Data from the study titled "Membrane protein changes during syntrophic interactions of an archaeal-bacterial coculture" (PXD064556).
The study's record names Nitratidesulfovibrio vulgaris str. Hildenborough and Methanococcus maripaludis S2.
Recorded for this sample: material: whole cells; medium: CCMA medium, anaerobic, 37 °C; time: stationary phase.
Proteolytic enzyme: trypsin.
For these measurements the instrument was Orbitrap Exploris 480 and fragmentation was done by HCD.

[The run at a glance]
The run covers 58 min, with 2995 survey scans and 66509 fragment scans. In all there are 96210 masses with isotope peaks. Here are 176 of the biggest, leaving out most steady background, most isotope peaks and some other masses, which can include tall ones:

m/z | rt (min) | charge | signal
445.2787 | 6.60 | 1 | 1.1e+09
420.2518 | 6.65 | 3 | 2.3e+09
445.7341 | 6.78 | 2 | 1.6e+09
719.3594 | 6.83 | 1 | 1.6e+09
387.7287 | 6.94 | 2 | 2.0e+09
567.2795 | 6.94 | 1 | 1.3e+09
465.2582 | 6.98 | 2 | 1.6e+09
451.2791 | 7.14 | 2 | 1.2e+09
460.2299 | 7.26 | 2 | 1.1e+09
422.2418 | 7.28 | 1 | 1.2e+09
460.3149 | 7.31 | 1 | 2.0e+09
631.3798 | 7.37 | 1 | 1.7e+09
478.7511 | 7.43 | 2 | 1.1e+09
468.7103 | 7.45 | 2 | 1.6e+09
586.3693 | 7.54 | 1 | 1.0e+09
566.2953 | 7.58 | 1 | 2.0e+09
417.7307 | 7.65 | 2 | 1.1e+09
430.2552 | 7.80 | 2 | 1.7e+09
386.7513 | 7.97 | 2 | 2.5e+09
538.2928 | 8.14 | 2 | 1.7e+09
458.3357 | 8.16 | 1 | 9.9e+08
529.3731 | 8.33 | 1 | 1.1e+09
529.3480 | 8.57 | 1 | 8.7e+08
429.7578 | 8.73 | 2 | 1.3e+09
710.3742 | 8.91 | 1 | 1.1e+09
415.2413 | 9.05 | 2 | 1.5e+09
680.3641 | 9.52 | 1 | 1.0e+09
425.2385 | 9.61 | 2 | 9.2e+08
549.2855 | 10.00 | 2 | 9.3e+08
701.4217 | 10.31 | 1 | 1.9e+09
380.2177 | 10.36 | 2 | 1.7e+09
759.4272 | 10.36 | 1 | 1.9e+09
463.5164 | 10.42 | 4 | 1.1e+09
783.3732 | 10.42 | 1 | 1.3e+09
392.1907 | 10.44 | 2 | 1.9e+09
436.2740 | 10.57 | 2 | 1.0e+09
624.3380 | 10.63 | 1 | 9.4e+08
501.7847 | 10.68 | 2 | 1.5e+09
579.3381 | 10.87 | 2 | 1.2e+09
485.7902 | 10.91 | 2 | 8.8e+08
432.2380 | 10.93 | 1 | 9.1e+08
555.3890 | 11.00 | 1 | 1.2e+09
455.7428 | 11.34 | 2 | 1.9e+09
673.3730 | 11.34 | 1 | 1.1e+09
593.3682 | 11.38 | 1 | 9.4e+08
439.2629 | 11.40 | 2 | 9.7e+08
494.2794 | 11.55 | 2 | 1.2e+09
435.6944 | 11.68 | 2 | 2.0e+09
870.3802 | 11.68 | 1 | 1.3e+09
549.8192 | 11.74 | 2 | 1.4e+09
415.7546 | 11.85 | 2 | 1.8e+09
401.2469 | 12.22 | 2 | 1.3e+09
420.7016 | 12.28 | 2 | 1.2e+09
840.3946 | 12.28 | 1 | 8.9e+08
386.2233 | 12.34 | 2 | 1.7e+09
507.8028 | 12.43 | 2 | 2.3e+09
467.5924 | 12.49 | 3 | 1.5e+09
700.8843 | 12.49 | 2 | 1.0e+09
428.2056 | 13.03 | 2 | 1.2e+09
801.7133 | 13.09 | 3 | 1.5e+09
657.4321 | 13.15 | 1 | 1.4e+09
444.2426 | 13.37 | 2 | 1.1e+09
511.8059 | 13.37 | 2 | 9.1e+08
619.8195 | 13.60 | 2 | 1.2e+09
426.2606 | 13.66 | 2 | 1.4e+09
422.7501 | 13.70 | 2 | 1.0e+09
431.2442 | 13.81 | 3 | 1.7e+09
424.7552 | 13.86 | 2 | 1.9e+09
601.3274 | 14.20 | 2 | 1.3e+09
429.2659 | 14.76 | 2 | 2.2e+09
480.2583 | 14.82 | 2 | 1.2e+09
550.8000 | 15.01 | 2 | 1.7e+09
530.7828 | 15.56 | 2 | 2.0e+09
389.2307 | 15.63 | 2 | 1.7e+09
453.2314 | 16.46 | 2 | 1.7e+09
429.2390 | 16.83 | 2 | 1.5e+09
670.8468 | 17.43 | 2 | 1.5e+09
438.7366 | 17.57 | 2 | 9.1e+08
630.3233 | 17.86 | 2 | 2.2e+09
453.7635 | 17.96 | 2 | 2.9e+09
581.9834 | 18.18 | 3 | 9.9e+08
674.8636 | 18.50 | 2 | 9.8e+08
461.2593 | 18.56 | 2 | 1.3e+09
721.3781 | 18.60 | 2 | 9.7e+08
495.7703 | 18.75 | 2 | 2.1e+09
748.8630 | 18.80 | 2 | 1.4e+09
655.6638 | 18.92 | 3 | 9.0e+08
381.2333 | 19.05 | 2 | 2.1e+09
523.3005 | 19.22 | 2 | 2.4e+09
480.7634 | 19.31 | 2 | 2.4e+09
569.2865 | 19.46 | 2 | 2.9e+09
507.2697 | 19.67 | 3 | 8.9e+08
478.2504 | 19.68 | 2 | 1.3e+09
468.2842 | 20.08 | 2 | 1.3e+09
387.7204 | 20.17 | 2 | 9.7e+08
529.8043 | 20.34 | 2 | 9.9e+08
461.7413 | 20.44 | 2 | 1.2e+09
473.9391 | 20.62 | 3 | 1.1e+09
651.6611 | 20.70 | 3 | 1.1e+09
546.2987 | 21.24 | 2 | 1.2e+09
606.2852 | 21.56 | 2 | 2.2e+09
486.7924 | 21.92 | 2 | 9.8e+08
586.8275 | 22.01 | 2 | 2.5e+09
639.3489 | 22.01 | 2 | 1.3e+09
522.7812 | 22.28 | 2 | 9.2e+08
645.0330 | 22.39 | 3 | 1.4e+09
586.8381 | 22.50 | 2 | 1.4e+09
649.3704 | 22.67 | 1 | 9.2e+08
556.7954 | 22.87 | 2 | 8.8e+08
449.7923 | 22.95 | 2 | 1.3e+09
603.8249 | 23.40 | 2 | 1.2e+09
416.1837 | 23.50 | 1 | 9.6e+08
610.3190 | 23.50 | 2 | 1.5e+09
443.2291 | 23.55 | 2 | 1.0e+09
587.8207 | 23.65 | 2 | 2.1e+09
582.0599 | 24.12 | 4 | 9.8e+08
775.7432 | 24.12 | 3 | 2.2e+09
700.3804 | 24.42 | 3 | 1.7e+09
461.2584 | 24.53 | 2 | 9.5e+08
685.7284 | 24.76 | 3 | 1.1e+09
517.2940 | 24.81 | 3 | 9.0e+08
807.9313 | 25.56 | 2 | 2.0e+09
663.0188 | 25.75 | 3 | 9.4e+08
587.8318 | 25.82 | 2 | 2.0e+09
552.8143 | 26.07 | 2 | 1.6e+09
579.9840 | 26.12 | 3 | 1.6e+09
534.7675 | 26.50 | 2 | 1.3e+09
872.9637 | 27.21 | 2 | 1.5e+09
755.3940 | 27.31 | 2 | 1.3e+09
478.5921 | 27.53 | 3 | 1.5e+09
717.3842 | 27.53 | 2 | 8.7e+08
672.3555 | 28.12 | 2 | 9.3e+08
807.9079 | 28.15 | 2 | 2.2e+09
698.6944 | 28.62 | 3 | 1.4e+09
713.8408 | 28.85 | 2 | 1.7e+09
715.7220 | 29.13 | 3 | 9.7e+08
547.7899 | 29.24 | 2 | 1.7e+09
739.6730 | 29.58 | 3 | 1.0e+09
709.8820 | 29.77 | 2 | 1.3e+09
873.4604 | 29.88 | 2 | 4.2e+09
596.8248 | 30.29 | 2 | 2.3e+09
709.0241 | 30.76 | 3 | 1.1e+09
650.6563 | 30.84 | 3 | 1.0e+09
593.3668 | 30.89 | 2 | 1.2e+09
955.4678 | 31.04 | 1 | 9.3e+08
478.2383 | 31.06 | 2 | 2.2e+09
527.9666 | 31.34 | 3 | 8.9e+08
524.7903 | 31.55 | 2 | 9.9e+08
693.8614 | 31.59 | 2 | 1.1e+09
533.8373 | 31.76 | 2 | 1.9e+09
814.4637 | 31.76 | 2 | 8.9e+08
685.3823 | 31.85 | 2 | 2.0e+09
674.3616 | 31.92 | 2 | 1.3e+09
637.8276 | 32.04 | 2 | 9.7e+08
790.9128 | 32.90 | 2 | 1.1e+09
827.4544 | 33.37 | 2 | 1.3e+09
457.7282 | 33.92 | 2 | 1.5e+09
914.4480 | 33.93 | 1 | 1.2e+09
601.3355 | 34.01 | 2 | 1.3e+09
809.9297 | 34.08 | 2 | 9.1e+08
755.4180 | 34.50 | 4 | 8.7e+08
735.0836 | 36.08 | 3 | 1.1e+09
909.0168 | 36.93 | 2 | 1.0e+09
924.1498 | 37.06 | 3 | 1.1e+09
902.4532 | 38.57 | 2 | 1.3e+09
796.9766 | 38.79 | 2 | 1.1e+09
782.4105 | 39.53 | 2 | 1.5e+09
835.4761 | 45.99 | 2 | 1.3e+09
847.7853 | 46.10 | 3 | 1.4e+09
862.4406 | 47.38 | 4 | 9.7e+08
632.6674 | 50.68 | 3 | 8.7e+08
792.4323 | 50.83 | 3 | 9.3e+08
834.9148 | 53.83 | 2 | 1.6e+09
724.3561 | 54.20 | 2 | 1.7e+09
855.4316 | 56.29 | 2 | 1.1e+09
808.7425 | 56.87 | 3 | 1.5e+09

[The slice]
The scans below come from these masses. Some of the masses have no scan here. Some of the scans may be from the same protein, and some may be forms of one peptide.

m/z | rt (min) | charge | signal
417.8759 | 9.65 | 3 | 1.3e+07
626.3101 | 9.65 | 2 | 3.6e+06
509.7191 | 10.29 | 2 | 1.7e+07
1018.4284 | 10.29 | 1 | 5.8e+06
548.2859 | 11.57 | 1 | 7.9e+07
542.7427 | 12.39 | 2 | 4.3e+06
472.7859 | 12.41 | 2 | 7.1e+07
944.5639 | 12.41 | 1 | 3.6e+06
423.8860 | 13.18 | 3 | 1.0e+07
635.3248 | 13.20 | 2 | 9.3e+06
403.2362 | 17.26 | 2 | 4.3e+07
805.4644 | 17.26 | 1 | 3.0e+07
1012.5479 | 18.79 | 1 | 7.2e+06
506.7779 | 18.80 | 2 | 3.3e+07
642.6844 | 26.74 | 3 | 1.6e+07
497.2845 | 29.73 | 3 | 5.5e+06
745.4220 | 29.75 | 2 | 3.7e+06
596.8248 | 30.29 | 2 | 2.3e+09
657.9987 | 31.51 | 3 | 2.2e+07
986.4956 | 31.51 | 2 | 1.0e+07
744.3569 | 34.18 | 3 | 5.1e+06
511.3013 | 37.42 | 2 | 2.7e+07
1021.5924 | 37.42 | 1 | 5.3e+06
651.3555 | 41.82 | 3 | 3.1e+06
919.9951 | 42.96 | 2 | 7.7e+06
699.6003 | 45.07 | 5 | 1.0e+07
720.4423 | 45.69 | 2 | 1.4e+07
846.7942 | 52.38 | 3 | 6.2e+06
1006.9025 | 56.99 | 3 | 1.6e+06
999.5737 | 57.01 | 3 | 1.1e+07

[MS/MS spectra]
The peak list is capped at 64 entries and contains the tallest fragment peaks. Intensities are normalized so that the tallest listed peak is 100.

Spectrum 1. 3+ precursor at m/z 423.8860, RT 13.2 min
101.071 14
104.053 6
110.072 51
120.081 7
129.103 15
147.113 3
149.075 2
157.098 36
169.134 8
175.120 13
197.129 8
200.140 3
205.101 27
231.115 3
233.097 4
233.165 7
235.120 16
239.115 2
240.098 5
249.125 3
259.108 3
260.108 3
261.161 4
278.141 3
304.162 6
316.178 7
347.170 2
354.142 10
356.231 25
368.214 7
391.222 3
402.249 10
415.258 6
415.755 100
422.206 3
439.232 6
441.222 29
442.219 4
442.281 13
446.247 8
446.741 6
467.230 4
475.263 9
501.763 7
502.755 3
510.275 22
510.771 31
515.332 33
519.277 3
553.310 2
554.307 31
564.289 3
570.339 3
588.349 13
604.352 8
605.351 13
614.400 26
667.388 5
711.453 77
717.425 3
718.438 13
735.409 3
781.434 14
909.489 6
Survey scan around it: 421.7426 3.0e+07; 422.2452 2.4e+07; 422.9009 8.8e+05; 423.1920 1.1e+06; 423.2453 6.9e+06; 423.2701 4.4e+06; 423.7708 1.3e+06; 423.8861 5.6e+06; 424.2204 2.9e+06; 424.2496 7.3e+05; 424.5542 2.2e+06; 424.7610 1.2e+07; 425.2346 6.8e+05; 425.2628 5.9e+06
What it could be:
1) TMQQNIIHER (firm, 99%)
Peak labels: 175.120 -> y1; 304.162 -> y2; 441.222 -> y3; 554.307 -> y4; 667.388 -> y5; 781.434 -> y6; 391.222 -> y6^2+; 909.489 -> y7; 519.277 -> y8^2+; 233.097 -> b2; 446.247 -> y7-H2O^2+; 446.741 -> y7-NH3^2+; 510.275 -> y8-H2O^2+; 510.771 -> y8-NH3^2+; 205.101 -> a2; 101.071 -> imm. Q; 104.053 -> imm. M; 110.072 -> imm. H
Likely interfering peptide: HPVIGIGR, 2+, precursor 424.76. Ions: 235.120 -> b2; 402.249 -> y4; 515.332 -> y5; 614.400 -> y6; 711.453 -> y7

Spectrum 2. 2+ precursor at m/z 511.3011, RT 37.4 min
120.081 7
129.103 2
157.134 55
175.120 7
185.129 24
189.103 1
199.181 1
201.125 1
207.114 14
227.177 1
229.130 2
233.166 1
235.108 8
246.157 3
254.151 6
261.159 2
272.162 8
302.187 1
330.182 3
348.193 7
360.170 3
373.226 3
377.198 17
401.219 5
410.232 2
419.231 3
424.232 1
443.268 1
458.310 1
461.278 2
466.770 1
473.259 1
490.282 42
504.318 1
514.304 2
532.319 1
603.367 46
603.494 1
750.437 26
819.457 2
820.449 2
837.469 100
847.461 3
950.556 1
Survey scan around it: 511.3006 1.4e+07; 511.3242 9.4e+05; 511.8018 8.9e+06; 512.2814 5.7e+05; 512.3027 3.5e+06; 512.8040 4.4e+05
What it could be:
1) ALSFLIMAR (firm, 99%)
Peak labels: 175.120 -> y1; 246.157 -> y2; 377.198 -> y3; 490.282 -> y4; 603.367 -> y5; 302.187 -> y5^2+; 750.437 -> y6; 837.469 -> y7; 950.556 -> y8; 185.129 -> b2; 272.162 -> b3; 419.231 -> b4; 532.319 -> b5; 229.130 -> y2-NH3; 360.170 -> y3-NH3; 473.259 -> y4-NH3; 819.457 -> y7-H2O; 820.449 -> y7-NH3; 410.232 -> y7-H2O^2+; 466.770 -> y8-H2O^2+; 254.151 -> b3-H2O; 401.219 -> b4-H2O; 514.304 -> b5-H2O; 157.134 -> a2; 504.318 -> a5; 199.181 -> internal LI-CO; 201.125 -> internal LS; 207.114 -> internal SF-CO; 227.177 -> internal LI; 233.166 -> internal FL-CO; 235.108 -> internal SF; 261.159 -> internal FL; 330.182 -> internal LSF-H2O; 348.193 -> internal LSF; 461.278 -> internal LSFL; 120.081 -> imm. F

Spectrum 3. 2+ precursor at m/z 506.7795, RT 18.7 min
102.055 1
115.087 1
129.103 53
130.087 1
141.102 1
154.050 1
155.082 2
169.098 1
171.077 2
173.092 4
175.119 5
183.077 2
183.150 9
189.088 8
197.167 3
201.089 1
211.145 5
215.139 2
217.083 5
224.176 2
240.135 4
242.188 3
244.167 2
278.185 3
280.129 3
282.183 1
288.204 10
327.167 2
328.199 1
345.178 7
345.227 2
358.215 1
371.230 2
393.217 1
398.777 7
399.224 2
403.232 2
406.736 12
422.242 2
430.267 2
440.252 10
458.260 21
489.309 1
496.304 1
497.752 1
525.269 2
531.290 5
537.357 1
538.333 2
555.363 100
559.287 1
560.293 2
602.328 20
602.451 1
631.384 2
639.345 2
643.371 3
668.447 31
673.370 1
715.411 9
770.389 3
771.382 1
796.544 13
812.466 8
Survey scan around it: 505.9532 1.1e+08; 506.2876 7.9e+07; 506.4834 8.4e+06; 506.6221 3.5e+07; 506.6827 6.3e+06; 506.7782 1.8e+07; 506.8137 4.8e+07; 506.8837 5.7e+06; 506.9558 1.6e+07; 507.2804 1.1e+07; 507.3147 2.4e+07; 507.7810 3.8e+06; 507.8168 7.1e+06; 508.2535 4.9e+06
What it could be:
1) EAPLAQDLR (firm, 99%)
Peak labels: 175.119 -> y1; 288.204 -> y2; 403.232 -> y3; 531.290 -> y4; 602.328 -> y5; 715.411 -> y6; 812.466 -> y7; 406.736 -> y7^2+; 201.089 -> b2; 183.077 -> b2-H2O; 280.129 -> b3-H2O; 393.217 -> b4-H2O; 102.055 -> a1; 173.092 -> a2
Likely interfering peptide: SEKLPIGIR, 2+, precursor 506.81. Ions: 217.083 -> b2; 345.178 -> b3; 345.227 -> y3; 458.260 -> b4; 555.363 -> y5; 668.447 -> y6; 796.544 -> y7

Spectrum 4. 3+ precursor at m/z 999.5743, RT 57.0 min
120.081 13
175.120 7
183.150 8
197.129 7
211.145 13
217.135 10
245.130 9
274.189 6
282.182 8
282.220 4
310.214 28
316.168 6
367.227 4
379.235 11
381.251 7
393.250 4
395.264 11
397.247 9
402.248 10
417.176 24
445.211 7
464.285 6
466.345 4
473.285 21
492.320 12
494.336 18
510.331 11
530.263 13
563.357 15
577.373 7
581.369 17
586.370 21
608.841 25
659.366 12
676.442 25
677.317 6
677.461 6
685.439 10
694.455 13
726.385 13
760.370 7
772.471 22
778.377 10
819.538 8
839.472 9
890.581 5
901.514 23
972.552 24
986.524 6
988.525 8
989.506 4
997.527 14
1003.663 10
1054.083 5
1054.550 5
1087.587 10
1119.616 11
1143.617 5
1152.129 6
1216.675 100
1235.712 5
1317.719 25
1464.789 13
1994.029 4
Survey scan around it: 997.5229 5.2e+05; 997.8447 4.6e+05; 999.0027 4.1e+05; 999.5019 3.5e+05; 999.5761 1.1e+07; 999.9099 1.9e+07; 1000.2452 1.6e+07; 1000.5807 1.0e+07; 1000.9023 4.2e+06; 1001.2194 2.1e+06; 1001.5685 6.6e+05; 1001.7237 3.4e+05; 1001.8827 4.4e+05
What it could be:
1) ALPLVSLPVLPFGDLFTPFAESVLAQVR (firm, 99%)
Peak labels: 175.120 -> y1; 274.189 -> y2; 402.248 -> y3; 473.285 -> y4; 586.370 -> y5; 685.439 -> y6; 772.471 -> y7; 901.514 -> y8; 972.552 -> y9; 1119.616 -> y10; 1216.675 -> y11; 608.841 -> y11^2+; 1317.719 -> y12; 659.366 -> y12^2+; 1464.789 -> y13; 997.527 -> y18^2+; 1152.129 -> y21^2+; 282.182 -> b3; 395.264 -> b4; 494.336 -> b5; 581.369 -> b6; 694.455 -> b7; 890.581 -> b9; 1003.663 -> b10; 988.525 -> y18-H2O^2+; 1143.617 -> y21-NH3^2+; 563.357 -> b6-H2O; 676.442 -> b7-H2O; 466.345 -> a5; 183.150 -> internal LP-CO; 197.129 -> internal PV; 211.145 -> internal LP; 217.135 -> internal PF-CO; 245.130 -> internal PF; 310.214 -> internal PLV; 316.168 -> internal PFA; 397.247 -> internal PLVS; 417.176 -> internal PFGD; 445.211 -> internal PFAE; 510.331 -> internal PLVSL; 530.263 -> internal PFGDL; 120.081 -> imm. F

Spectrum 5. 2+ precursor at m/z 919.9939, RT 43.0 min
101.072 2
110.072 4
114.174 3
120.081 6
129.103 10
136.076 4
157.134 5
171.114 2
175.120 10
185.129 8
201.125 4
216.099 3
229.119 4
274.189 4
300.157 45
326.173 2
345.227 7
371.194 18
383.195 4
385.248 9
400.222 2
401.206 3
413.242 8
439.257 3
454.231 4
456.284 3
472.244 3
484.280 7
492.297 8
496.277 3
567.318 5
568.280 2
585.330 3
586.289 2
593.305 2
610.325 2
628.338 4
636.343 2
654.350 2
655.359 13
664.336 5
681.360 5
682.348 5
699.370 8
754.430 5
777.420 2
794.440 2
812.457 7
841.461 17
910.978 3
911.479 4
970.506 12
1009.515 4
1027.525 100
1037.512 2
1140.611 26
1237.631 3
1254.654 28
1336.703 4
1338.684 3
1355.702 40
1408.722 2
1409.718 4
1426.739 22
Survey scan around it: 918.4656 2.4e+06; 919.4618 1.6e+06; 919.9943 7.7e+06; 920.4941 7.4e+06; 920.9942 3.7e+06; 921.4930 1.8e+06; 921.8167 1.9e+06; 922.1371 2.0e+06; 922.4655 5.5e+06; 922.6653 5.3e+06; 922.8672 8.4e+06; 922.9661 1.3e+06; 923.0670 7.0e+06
What it could be:
1) IADLATNIGESVYFAVR (firm, 99%)
Peak labels: 175.120 -> y1; 274.189 -> y2; 345.227 -> y3; 492.297 -> y4; 655.359 -> y5; 754.430 -> y6; 841.461 -> y7; 970.506 -> y8; 1027.525 -> y9; 1140.611 -> y10; 1254.654 -> y11; 1355.702 -> y12; 1426.739 -> y13; 185.129 -> b2; 300.157 -> b3; 413.242 -> b4; 484.280 -> b5; 585.330 -> b6; 699.370 -> b7; 812.457 -> b8; 1009.515 -> y9-H2O; 1237.631 -> y11-NH3; 1338.684 -> y12-NH3; 1408.722 -> y13-H2O; 1409.718 -> y13-NH3; 567.318 -> b6-H2O; 681.360 -> b7-H2O; 682.348 -> b7-NH3; 794.440 -> b8-H2O; 157.134 -> a2; 385.248 -> a4; 456.284 -> a5; 910.978 -> precursor-H2O^2+; 911.479 -> precursor-NH3^2+; 171.114 -> internal IG; 201.125 -> internal DL-CO; 216.099 -> internal TN; 229.119 -> internal DL; 371.194 -> internal ADLA; 400.222 -> internal LATN; 401.206 -> internal DLAT; 120.081 -> imm. F; 136.076 -> imm. Y

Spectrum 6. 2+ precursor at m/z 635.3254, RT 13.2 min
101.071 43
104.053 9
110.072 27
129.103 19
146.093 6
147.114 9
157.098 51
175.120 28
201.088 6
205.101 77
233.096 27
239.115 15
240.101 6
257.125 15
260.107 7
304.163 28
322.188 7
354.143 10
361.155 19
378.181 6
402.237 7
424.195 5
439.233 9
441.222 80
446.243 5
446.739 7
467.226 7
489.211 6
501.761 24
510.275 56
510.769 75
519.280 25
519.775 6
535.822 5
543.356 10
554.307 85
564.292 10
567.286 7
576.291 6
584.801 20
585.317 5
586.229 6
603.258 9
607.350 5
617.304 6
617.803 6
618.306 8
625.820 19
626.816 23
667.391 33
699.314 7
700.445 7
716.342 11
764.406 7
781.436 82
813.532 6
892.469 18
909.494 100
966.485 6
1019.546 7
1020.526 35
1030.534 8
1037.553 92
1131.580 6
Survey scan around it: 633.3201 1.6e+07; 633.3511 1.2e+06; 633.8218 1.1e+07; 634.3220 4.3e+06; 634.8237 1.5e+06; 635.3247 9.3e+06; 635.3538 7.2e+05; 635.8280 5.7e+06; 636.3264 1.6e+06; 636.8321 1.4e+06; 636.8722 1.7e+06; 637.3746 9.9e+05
The same neutral mass as scan 1, at another charge and at about the same time. Shared peaks include scan 1's y1, y2, y3, y4, y5, y6, y7 and y8^2+.
What it could be:
1) TMQQNIIHER (firm, 99%)
Peak labels: 175.120 -> y1; 304.163 -> y2; 441.222 -> y3; 554.307 -> y4; 667.391 -> y5; 781.436 -> y6; 909.494 -> y7; 1037.553 -> y8; 519.280 -> y8^2+; 584.801 -> y9^2+; 233.096 -> b2; 361.155 -> b3; 489.211 -> b4; 603.258 -> b5; 716.342 -> b6; 966.485 -> b8; 424.195 -> y3-NH3; 764.406 -> y6-NH3; 892.469 -> y7-NH3; 446.243 -> y7-H2O^2+; 446.739 -> y7-NH3^2+; 1019.546 -> y8-H2O; 1020.526 -> y8-NH3; 510.275 -> y8-H2O^2+; 510.769 -> y8-NH3^2+; 576.291 -> y9-NH3^2+; 586.229 -> b5-NH3; 699.314 -> b6-NH3; 205.101 -> a2; 626.816 -> precursor-NH3^2+; 257.125 -> internal QQ; 260.107 -> internal MQ; 101.071 -> imm. Q; 104.053 -> imm. M; 110.072 -> imm. H

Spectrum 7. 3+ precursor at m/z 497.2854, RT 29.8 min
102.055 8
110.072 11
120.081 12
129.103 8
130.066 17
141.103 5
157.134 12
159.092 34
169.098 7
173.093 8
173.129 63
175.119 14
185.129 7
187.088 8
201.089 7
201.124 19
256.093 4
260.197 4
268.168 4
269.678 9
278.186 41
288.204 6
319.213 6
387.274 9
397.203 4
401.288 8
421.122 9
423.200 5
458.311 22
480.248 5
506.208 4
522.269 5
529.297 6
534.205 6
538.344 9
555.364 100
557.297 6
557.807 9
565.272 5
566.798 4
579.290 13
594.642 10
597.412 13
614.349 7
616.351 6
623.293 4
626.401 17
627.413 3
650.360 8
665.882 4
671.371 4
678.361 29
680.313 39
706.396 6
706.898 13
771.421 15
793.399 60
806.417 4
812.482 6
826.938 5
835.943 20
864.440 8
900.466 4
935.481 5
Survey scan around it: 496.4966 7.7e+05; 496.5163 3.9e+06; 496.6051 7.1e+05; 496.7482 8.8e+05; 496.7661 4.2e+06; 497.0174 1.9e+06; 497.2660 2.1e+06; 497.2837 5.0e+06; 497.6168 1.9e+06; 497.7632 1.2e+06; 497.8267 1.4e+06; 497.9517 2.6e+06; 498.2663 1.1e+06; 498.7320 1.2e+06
What it could be:
1) LGHDVGVWAPAVLR (firm, 99%)
Peak labels: 175.119 -> y1; 288.204 -> y2; 387.274 -> y3; 458.311 -> y4; 555.364 -> y5; 278.186 -> y5^2+; 626.401 -> y6; 812.482 -> y7; 423.200 -> b4; 522.269 -> b5; 579.290 -> b6; 678.361 -> b7; 864.440 -> b8; 935.481 -> b9; 141.103 -> internal AP-CO; 169.098 -> internal AP; 268.168 -> internal PAV; 110.072 -> imm. H; 159.092 -> imm. W

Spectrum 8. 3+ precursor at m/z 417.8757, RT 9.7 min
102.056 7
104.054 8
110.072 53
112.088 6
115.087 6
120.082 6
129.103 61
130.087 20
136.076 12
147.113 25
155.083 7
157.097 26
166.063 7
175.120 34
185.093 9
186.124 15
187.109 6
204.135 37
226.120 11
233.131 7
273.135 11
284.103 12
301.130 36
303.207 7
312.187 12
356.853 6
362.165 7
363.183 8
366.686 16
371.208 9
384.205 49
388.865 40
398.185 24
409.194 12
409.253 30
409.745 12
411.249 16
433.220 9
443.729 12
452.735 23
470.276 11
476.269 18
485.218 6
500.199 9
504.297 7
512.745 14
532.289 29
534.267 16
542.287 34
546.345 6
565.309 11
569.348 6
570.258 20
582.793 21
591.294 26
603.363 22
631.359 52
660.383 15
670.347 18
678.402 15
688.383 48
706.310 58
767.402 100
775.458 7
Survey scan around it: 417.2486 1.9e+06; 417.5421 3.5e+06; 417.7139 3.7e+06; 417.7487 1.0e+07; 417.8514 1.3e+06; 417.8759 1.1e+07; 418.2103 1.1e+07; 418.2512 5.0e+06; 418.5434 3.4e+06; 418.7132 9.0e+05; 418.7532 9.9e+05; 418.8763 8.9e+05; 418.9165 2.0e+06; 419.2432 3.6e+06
What it could be:
1) SPYHPQMVHR (firm, 99%)
Peak labels: 175.120 -> y1; 411.249 -> y3; 542.287 -> y4; 670.347 -> y5; 767.402 -> y6; 384.205 -> y6^2+; 452.735 -> y7^2+; 534.267 -> y8^2+; 582.793 -> y9^2+; 388.865 -> y9^3+; 185.093 -> b2; 485.218 -> b4; 157.097 -> a2; 398.185 -> internal PYH; 104.054 -> imm. M; 110.072 -> imm. H; 112.088 -> imm. R-NH3; 136.076 -> imm. Y

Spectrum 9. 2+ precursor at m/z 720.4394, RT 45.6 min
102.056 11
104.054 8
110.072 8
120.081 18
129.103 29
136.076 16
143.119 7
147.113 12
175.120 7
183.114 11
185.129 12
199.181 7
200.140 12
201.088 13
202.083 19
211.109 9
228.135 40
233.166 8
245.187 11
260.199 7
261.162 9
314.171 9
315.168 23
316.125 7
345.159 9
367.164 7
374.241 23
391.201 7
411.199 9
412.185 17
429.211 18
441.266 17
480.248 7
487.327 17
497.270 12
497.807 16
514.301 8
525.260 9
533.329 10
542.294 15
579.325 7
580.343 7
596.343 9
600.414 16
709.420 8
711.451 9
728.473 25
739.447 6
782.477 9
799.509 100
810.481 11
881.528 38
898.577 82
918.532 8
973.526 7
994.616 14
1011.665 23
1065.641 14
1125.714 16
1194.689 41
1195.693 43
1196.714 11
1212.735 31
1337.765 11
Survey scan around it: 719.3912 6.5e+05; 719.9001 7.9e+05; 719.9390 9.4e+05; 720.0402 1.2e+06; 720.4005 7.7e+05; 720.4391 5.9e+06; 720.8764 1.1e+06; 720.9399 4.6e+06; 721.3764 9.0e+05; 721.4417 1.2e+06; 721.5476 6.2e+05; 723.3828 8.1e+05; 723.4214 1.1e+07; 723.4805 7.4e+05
What it could be:
1) LNSNLVAQLLNLK (firm, 99%)
Peak labels: 147.113 -> y1; 260.199 -> y2; 374.241 -> y3; 487.327 -> y4; 600.414 -> y5; 728.473 -> y6; 799.509 -> y7; 898.577 -> y8; 1011.665 -> y9; 1125.714 -> y10; 1212.735 -> y11; 228.135 -> b2; 315.168 -> b3; 429.211 -> b4; 542.294 -> b5; 129.103 -> y1-H2O; 711.451 -> y6-NH3; 782.477 -> y7-NH3; 1195.693 -> y11-NH3; 211.109 -> b2-NH3; 411.199 -> b4-H2O; 412.185 -> b4-NH3; 200.140 -> a2; 514.301 -> a5; 202.083 -> internal NS; 316.125 -> internal NSN
Likely interfering peptide: VIRQEIAALAEIL, 2+, precursor 719.94. Ions: 245.187 -> y2; 739.447 -> b6; 881.528 -> b8; 994.616 -> b9; 1194.689 -> b11

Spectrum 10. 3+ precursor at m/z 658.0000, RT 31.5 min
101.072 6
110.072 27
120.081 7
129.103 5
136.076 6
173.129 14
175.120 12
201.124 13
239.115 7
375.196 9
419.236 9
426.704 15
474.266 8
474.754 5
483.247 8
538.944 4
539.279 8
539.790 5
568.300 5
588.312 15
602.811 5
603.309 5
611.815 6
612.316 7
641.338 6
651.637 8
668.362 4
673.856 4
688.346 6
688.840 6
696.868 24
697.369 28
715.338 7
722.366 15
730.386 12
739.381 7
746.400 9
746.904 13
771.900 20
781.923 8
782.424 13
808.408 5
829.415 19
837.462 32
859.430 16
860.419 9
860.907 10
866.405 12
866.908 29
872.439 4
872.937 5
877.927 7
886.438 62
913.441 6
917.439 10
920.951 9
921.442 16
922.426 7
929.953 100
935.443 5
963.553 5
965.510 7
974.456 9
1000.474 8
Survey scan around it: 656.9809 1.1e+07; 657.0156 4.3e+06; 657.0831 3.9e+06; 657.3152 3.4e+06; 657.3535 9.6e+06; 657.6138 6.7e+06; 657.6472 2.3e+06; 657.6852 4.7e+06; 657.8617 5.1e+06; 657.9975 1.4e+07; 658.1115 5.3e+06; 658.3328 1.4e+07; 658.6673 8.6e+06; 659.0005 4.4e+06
What it could be:
1) ISNDVERIADEAANVAER (firm, 99%)
Peak labels: 175.120 -> y1; 375.196 -> y3; 474.266 -> y4; 588.312 -> y5; 730.386 -> y7; 859.430 -> y8; 974.456 -> y9; 722.366 -> y13^2+; 771.900 -> y14^2+; 829.415 -> y15^2+; 886.438 -> y16^2+; 929.953 -> y17^2+; 201.124 -> b2; 641.338 -> y6-H2O; 877.927 -> y16-NH3^2+; 920.951 -> y17-H2O^2+; 921.442 -> y17-NH3^2+; 173.129 -> a2

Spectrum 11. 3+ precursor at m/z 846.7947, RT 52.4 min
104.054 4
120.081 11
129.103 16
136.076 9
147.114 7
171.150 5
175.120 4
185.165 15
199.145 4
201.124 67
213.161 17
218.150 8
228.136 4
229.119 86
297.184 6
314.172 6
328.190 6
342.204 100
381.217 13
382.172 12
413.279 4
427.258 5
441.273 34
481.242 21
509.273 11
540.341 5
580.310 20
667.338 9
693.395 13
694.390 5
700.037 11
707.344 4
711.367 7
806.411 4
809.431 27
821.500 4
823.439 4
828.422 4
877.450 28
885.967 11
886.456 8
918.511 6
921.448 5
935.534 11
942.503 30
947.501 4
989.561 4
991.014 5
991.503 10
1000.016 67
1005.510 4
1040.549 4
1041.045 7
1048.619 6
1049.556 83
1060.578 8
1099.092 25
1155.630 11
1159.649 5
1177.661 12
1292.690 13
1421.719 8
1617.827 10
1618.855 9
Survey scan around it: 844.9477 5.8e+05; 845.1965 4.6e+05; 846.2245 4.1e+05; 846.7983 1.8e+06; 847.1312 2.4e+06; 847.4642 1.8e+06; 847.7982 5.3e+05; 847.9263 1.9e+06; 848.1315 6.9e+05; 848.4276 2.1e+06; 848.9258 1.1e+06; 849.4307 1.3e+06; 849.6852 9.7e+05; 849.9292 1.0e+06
What it could be: no peptide assigned

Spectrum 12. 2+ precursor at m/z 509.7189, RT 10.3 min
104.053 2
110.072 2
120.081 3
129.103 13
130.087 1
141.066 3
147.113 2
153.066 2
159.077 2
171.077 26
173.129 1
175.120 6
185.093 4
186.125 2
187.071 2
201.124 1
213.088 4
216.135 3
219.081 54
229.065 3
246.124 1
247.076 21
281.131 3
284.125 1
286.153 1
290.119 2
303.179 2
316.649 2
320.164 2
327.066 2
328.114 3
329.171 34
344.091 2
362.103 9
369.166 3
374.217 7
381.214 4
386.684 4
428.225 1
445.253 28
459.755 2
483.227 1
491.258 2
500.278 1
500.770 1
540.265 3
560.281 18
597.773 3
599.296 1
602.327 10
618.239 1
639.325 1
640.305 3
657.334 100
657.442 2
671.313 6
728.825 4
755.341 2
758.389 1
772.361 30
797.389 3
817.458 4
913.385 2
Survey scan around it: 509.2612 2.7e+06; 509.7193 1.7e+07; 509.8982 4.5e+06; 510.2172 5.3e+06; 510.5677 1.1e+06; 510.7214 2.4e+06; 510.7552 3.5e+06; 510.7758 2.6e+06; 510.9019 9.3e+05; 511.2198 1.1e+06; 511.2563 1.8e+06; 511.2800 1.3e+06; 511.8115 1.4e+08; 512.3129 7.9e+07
What it could be:
1) DMDPDAAQR (firm, 99%)
Peak labels: 175.120 -> y1; 303.179 -> y2; 374.217 -> y3; 445.253 -> y4; 560.281 -> y5; 657.334 -> y6; 329.171 -> y6^2+; 772.361 -> y7; 386.684 -> y7^2+; 247.076 -> b2; 362.103 -> b3; 286.153 -> y2-NH3; 428.225 -> y4-NH3; 639.325 -> y6-H2O; 640.305 -> y6-NH3; 320.164 -> y6-H2O^2+; 755.341 -> y7-NH3; 229.065 -> b2-H2O; 344.091 -> b3-H2O; 219.081 -> a2; 159.077 -> internal DA-CO; 185.093 -> internal DP-CO; 187.071 -> internal DA; 213.088 -> internal DP; 284.125 -> internal PDA; 328.114 -> internal DPD; 104.053 -> imm. M

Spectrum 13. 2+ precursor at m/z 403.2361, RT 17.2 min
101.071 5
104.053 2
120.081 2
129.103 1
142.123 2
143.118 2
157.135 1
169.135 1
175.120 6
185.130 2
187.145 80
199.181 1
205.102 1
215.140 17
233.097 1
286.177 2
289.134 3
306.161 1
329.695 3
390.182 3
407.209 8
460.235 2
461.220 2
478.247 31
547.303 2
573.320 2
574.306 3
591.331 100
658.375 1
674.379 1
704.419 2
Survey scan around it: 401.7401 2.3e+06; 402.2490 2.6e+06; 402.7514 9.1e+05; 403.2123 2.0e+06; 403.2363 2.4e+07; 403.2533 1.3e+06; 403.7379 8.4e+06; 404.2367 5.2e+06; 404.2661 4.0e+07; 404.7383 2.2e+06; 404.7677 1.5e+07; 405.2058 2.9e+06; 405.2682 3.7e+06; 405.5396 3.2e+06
What it could be:
1) TIIATMR (firm, 99%)
Peak labels: 175.120 -> y1; 306.161 -> y2; 407.209 -> y3; 478.247 -> y4; 591.331 -> y5; 704.419 -> y6; 215.140 -> b2; 289.134 -> y2-NH3; 390.182 -> y3-NH3; 460.235 -> y4-H2O; 461.220 -> y4-NH3; 573.320 -> y5-H2O; 574.306 -> y5-NH3; 187.145 -> a2; 157.135 -> internal IA-CO; 185.130 -> internal IA; 205.102 -> internal TM-CO; 233.097 -> internal TM; 286.177 -> internal IAT; 104.053 -> imm. M

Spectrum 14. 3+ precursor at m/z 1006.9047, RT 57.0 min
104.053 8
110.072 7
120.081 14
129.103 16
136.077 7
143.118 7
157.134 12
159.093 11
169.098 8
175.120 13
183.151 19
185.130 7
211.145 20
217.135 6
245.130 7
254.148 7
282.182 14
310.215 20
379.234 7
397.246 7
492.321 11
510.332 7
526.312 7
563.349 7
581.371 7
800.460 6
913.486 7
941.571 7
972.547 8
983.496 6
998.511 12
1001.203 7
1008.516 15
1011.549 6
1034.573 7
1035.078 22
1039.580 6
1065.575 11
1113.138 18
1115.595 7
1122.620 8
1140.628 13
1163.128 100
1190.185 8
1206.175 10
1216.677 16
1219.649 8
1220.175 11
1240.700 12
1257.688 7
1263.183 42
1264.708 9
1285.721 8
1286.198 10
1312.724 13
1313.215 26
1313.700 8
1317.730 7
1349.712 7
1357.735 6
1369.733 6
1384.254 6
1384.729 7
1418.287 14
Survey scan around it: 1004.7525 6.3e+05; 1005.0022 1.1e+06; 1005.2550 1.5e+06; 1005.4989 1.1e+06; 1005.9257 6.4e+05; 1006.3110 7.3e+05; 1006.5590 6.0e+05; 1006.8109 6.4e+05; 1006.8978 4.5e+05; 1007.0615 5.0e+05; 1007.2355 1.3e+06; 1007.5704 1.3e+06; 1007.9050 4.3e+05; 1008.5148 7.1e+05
What it could be:
1) ALPLVSLPVLPFGDLFTPFAESVLAQVR, carrying a sodium ion in place of a proton (+21.982 Da) at an undetermined site (tentative, 40%)
Peak labels: 175.120 -> y1; 972.547 -> y9; 1216.677 -> y11; 1317.730 -> y12; 1008.516 -> y18^2+; 1163.128 -> y21^2+; 1263.183 -> y23^2+; 1312.724 -> y24^2+; 185.130 -> b2; 282.182 -> b3; 581.371 -> b6; 157.134 -> a2; 310.215 -> internal PLV; 397.246 -> internal PLVS; 510.332 -> internal PLVSL; 120.081 -> imm. F; 1313.215 -> y24^2+ isotope

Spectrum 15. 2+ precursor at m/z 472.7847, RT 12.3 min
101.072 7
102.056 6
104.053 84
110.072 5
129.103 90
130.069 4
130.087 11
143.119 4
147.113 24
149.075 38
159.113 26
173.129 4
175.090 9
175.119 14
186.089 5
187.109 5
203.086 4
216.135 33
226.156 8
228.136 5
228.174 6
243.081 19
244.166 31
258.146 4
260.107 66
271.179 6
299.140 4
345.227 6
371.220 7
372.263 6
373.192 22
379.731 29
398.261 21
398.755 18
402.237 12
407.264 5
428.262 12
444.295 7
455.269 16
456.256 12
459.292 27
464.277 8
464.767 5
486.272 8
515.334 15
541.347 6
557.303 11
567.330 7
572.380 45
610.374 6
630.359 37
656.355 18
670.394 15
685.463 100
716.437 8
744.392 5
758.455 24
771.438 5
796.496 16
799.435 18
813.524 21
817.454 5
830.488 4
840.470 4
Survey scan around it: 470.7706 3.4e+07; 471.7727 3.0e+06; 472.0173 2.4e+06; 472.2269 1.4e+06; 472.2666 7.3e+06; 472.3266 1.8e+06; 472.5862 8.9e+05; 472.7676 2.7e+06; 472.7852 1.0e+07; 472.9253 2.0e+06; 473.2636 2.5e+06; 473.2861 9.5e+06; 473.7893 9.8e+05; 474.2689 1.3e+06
What it could be:
1) MQLISKPK (firm, 99%)
Peak labels: 147.113 -> y1; 244.166 -> y2; 372.263 -> y3; 459.292 -> y4; 572.380 -> y5; 685.463 -> y6; 813.524 -> y7; 407.264 -> y7^2+; 260.107 -> b2; 373.192 -> b3; 486.272 -> b4; 129.103 -> y1-H2O; 130.087 -> y1-NH3; 226.156 -> y2-H2O; 796.496 -> y7-NH3; 398.261 -> y7-H2O^2+; 398.755 -> y7-NH3^2+; 243.081 -> b2-NH3; 464.277 -> precursor-NH3^2+; 216.135 -> internal SK; 101.072 -> imm. Q; 104.053 -> imm. M

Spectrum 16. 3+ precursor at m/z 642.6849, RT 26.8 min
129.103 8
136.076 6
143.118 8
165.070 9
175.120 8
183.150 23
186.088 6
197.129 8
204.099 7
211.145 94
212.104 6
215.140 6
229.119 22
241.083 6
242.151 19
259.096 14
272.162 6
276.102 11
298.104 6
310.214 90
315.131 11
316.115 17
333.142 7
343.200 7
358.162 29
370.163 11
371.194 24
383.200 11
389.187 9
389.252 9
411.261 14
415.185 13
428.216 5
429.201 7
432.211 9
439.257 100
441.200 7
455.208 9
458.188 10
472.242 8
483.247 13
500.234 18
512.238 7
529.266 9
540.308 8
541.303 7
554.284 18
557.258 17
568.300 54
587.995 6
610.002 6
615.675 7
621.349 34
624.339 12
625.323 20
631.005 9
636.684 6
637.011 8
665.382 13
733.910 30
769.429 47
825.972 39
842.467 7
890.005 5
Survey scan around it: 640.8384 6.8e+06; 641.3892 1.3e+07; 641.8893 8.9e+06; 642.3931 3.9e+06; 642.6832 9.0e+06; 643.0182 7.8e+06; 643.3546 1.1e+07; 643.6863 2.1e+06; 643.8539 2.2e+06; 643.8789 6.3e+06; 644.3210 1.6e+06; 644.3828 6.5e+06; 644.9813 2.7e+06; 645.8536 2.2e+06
What it could be:
1) M[+15.9949]QLAHNLLSERLDTLR (good, 90%)
Peak labels: 175.120 -> y1; 389.252 -> y3; 665.382 -> y11^2+; 733.910 -> y12^2+; 769.429 -> y13^2+; 825.972 -> y14^2+; 890.005 -> y15^2+; 276.102 -> b2; 389.187 -> b3; 212.104 -> b2-CH4SO; 621.349 -> precursor-CH4SO^3+; 636.684 -> precursor-H2O^3+; 637.011 -> precursor-NH3^3+

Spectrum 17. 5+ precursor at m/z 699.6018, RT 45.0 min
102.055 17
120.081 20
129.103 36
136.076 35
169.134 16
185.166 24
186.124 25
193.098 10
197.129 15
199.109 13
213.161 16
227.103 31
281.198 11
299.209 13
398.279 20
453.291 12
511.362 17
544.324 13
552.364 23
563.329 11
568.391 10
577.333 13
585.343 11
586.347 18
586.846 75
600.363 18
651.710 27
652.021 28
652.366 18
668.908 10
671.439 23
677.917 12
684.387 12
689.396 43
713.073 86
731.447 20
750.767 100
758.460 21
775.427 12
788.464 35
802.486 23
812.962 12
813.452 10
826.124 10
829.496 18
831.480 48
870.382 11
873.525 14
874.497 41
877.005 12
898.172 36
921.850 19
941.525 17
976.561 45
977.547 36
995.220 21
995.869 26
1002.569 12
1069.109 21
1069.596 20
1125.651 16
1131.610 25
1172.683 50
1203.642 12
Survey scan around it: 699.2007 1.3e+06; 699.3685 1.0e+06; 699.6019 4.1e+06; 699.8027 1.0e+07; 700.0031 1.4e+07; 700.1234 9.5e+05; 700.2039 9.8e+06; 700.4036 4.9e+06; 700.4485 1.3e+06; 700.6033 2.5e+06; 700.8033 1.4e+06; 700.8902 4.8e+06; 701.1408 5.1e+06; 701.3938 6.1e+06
What it could be: unassigned

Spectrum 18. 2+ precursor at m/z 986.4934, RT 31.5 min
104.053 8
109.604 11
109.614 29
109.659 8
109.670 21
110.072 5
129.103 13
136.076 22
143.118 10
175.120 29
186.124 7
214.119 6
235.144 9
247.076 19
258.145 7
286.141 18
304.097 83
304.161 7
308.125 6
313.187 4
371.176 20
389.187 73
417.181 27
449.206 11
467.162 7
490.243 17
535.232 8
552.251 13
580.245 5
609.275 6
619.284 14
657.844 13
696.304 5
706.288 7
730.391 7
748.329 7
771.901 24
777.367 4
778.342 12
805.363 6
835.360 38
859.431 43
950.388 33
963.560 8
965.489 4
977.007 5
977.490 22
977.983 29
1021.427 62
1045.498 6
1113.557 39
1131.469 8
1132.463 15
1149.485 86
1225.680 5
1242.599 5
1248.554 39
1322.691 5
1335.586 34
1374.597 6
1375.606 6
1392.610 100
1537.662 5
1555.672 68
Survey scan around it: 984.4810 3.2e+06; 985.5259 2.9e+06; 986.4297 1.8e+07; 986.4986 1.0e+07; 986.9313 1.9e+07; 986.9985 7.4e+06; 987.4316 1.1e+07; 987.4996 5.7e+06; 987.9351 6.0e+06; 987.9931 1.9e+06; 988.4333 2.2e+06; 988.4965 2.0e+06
Same neutral mass as scan 10, at another charge and at about the same time. Shared peaks include that scan's y1, y7, y8 and y14^2+.
What it could be:
1) ISNDVERIADEAANVAER (good, 90%)
Peak labels: 175.120 -> y1; 304.161 -> y2; 730.391 -> y7; 859.431 -> y8; 1045.498 -> y10; 657.844 -> y12^2+; 771.901 -> y14^2+; 1113.557 -> b10; 1242.599 -> b11; 977.490 -> precursor-H2O^2+; 977.983 -> precursor-NH3^2+
Likely interfering peptide: MDGIYGSVQADSEEWER, 2+, precursor 986.43. Ions: 247.076 -> b2; 304.097 -> b3; 417.181 -> b4; 490.243 -> y3; 580.245 -> b5; 619.284 -> y4; 748.329 -> y5; 835.360 -> y6; 950.388 -> y7; 1021.427 -> y8; 1149.485 -> y9; 1248.554 -> y10; 1335.586 -> y11; 1392.610 -> y12; 1555.672 -> y13

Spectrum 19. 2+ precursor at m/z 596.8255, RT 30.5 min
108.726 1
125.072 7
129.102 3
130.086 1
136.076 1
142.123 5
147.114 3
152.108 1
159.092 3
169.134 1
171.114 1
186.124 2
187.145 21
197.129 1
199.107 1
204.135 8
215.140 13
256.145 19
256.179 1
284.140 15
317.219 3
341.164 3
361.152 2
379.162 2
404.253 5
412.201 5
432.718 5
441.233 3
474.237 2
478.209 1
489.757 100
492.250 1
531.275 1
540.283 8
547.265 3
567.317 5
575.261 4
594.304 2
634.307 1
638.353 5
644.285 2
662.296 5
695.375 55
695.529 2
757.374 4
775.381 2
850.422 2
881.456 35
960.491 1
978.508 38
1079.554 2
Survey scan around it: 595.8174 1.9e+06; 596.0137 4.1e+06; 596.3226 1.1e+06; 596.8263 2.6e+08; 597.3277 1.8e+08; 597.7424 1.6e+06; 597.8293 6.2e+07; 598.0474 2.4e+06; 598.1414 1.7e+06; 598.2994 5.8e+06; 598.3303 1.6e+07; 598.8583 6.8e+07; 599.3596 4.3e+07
What it could be: unassigned

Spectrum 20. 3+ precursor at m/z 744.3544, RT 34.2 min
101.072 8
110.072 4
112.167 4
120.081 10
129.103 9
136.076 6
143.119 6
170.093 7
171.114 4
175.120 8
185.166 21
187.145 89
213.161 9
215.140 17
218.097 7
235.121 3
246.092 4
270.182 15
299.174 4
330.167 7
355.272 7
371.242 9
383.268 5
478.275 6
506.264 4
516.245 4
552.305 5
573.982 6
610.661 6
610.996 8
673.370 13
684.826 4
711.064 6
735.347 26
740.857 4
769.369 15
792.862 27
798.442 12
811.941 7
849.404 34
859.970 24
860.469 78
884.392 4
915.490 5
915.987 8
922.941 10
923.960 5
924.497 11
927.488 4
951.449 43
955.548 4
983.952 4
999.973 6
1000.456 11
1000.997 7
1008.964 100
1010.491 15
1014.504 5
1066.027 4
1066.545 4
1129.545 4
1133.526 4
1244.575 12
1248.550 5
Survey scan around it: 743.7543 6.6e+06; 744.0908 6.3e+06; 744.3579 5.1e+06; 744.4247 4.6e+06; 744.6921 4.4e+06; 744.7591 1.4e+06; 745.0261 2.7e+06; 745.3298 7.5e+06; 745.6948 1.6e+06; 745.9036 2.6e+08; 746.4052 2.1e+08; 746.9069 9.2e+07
What it could be:
1) TLDGFLDTAGRAEDAYMTQR (firm, 99%)
Peak labels: 175.120 -> y1; 769.369 -> y6; 884.392 -> y7; 684.826 -> y12^2+; 735.347 -> y13^2+; 792.862 -> y14^2+; 849.404 -> y15^2+; 922.941 -> y16^2+; 951.449 -> y17^2+; 1008.964 -> y18^2+; 215.140 -> b2; 330.167 -> b3; 1000.456 -> y18-NH3^2+; 516.245 -> b5-H2O; 187.145 -> a2; 101.072 -> imm. Q; 120.081 -> imm. F; 136.076 -> imm. Y

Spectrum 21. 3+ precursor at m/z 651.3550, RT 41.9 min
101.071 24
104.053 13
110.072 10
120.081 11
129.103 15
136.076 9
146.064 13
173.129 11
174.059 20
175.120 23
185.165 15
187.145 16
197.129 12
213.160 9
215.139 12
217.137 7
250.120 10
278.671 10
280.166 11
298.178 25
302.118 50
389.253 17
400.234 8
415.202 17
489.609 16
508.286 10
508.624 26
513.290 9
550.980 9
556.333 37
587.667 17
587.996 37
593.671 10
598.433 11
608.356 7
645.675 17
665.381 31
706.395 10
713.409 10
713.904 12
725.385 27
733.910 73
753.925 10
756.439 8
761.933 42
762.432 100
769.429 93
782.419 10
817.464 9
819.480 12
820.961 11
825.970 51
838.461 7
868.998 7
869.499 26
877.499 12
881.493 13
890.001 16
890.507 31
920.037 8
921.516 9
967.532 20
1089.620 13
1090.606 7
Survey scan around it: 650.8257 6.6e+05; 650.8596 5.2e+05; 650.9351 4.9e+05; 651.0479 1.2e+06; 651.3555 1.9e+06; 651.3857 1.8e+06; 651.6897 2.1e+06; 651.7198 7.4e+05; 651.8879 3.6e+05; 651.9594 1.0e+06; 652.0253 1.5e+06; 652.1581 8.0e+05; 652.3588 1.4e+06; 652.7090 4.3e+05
Relative to scan 16, the neutral mass is about 26.01 Da heavier. Shared peaks include that scan's y1, y3, y11^2+, y12^2+, y13^2+, y14^2+ and y15^2+. Shifted by that mass: that scan's b2 to 302.118, b3 to 415.202.
What it could be:
1) [+42.0106]-MQLAHNLLSERLDTLR (firm, 99%)
Peak labels: 175.120 -> y1; 389.253 -> y3; 608.356 -> y10^2+; 665.381 -> y11^2+; 733.910 -> y12^2+; 769.429 -> y13^2+; 513.290 -> y13^3+; 825.970 -> y14^2+; 550.980 -> y14^3+; 890.001 -> y15^2+; 593.671 -> y15^3+; 174.059 -> b1; 302.118 -> b2; 415.202 -> b3; 756.439 -> y6-NH3; 817.464 -> y14-NH3^2+; 881.493 -> y15-NH3^2+; 146.064 -> a1; 645.675 -> precursor-NH3^3+; 187.145 -> internal TL-CO; 197.129 -> internal TL-H2O; 215.139 -> internal TL; 101.071 -> imm. Q; 104.053 -> imm. M; 110.072 -> imm. H; 890.507 -> y15^2+ isotope

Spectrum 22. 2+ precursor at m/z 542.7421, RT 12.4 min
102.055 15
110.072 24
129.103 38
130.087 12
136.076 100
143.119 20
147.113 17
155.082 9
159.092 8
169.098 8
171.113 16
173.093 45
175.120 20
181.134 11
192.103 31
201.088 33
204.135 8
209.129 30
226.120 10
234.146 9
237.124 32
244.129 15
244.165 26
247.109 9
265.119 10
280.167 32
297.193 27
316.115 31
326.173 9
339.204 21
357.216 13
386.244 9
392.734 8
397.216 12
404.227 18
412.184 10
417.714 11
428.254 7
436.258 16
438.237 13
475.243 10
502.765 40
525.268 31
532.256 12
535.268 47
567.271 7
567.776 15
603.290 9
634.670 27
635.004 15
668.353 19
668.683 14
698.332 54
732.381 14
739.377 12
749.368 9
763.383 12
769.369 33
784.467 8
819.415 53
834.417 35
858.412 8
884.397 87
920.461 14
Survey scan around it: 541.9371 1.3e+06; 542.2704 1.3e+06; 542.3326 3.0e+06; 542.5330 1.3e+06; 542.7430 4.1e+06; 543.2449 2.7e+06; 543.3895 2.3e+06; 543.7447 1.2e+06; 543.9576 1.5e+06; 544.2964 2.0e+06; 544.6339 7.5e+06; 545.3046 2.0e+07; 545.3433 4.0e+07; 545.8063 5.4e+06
Against scan 20, this peptide measures about 1146.57 Da lighter. The peaks in common include that scan's y1, y6 and y7.
What it could be:
1) AEDAYMTQR (firm, 99%)
Peak labels: 175.120 -> y1; 404.227 -> y3; 535.268 -> y4; 698.332 -> y5; 769.369 -> y6; 884.397 -> y7; 201.088 -> b2; 316.115 -> b3; 173.093 -> a2; 102.055 -> imm. E; 136.076 -> imm. Y

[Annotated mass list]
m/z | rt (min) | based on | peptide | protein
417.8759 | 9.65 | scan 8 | SPYHPQMVHR | Glycosyltransferase (Q72BM8)
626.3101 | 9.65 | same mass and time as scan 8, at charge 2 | SPYHPQMVHR | Glycosyltransferase (Q72BM8)
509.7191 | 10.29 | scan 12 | DMDPDAAQR | Phosphate-specific transport system accessory protein PhoU (Q72C09)
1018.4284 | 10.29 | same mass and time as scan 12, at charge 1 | DMDPDAAQR | Phosphate-specific transport system accessory protein PhoU (Q72C09)
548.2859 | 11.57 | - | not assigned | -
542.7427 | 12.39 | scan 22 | AEDAYMTQR | Glycosyltransferase (Q72BM8)
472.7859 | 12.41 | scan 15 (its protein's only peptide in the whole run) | MQLISKPK | rps27e (rests on one peptide)
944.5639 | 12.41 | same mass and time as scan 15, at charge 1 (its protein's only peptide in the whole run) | MQLISKPK | rps27e (rests on one peptide)
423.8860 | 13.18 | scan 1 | TMQQNIIHER | Glycosyltransferase (Q72BM8)
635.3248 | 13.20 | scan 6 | TMQQNIIHER | Glycosyltransferase (Q72BM8)
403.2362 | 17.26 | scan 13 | TIIATMR | Phosphate-specific transport system accessory protein PhoU (Q72C09)
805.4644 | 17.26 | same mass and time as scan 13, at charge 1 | TIIATMR | Phosphate-specific transport system accessory protein PhoU (Q72C09)
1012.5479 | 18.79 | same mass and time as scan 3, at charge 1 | EAPLAQDLR | Phosphate-specific transport system accessory protein PhoU (Q72C09)
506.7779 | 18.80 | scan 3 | EAPLAQDLR | Phosphate-specific transport system accessory protein PhoU (Q72C09)
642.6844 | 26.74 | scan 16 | M[+15.9949]QLAHNLLSERLDTLR | Phosphate-specific transport system accessory protein PhoU (Q72C09)
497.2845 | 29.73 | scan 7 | LGHDVGVWAPAVLR | Glycosyltransferase (Q72BM8)
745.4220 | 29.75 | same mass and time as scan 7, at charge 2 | LGHDVGVWAPAVLR | Glycosyltransferase (Q72BM8)
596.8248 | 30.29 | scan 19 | not assigned | -
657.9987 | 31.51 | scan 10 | ISNDVERIADEAANVAER | Phosphate-specific transport system accessory protein PhoU (Q72C09)
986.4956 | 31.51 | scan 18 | ISNDVERIADEAANVAER | Phosphate-specific transport system accessory protein PhoU (Q72C09)
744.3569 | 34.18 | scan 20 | TLDGFLDTAGRAEDAYMTQR | Glycosyltransferase (Q72BM8)
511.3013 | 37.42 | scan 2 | ALSFLIMAR | Phosphate-specific transport system accessory protein PhoU (Q72C09)
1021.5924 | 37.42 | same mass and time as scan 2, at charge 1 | ALSFLIMAR | Phosphate-specific transport system accessory protein PhoU (Q72C09)
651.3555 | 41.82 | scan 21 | [+42.0106]-MQLAHNLLSERLDTLR | Phosphate-specific transport system accessory protein PhoU (Q72C09)
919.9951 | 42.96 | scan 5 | IADLATNIGESVYFAVR | Phosphate-specific transport system accessory protein PhoU (Q72C09)
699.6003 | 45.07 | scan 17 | not assigned | -
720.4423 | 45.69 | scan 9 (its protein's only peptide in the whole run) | LNSNLVAQLLNLK | Uncharacterized protein (Q6LWQ4) (rests on one peptide)
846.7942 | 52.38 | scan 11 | not assigned | -
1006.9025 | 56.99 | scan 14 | ALPLVSLPVLPFGDLFTPFAESVLAQVR, carrying a sodium ion in place of a proton (+21.982 Da) at an undetermined site (only a guess) | Phosphate-specific transport system accessory protein PhoU (Q72C09), if the peptide is right
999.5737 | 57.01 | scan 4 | ALPLVSLPVLPFGDLFTPFAESVLAQVR | Phosphate-specific transport system accessory protein PhoU (Q72C09)

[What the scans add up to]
- Scans 1, 6, 7, 8, 20 and 22: 5 peptides of Glycosyltransferase (DVU_1607, Q72BM8, Nitratidesulfovibrio vulgaris). These scans cover residues 111-134, 207-226 and 237-246 of its 248 residues.
- Scans 2, 3, 4, 5, 10, 12, 13, 16, 18 and 21: 8 peptides of Phosphate-specific transport system accessory protein PhoU (DVU_1475, Q72C09, Nitratidesulfovibrio vulgaris). These scans cover residues 1-16, 73-134, 142-150, 183-191 and 196-212 of its 225 residues. Scan 14 may belong here too.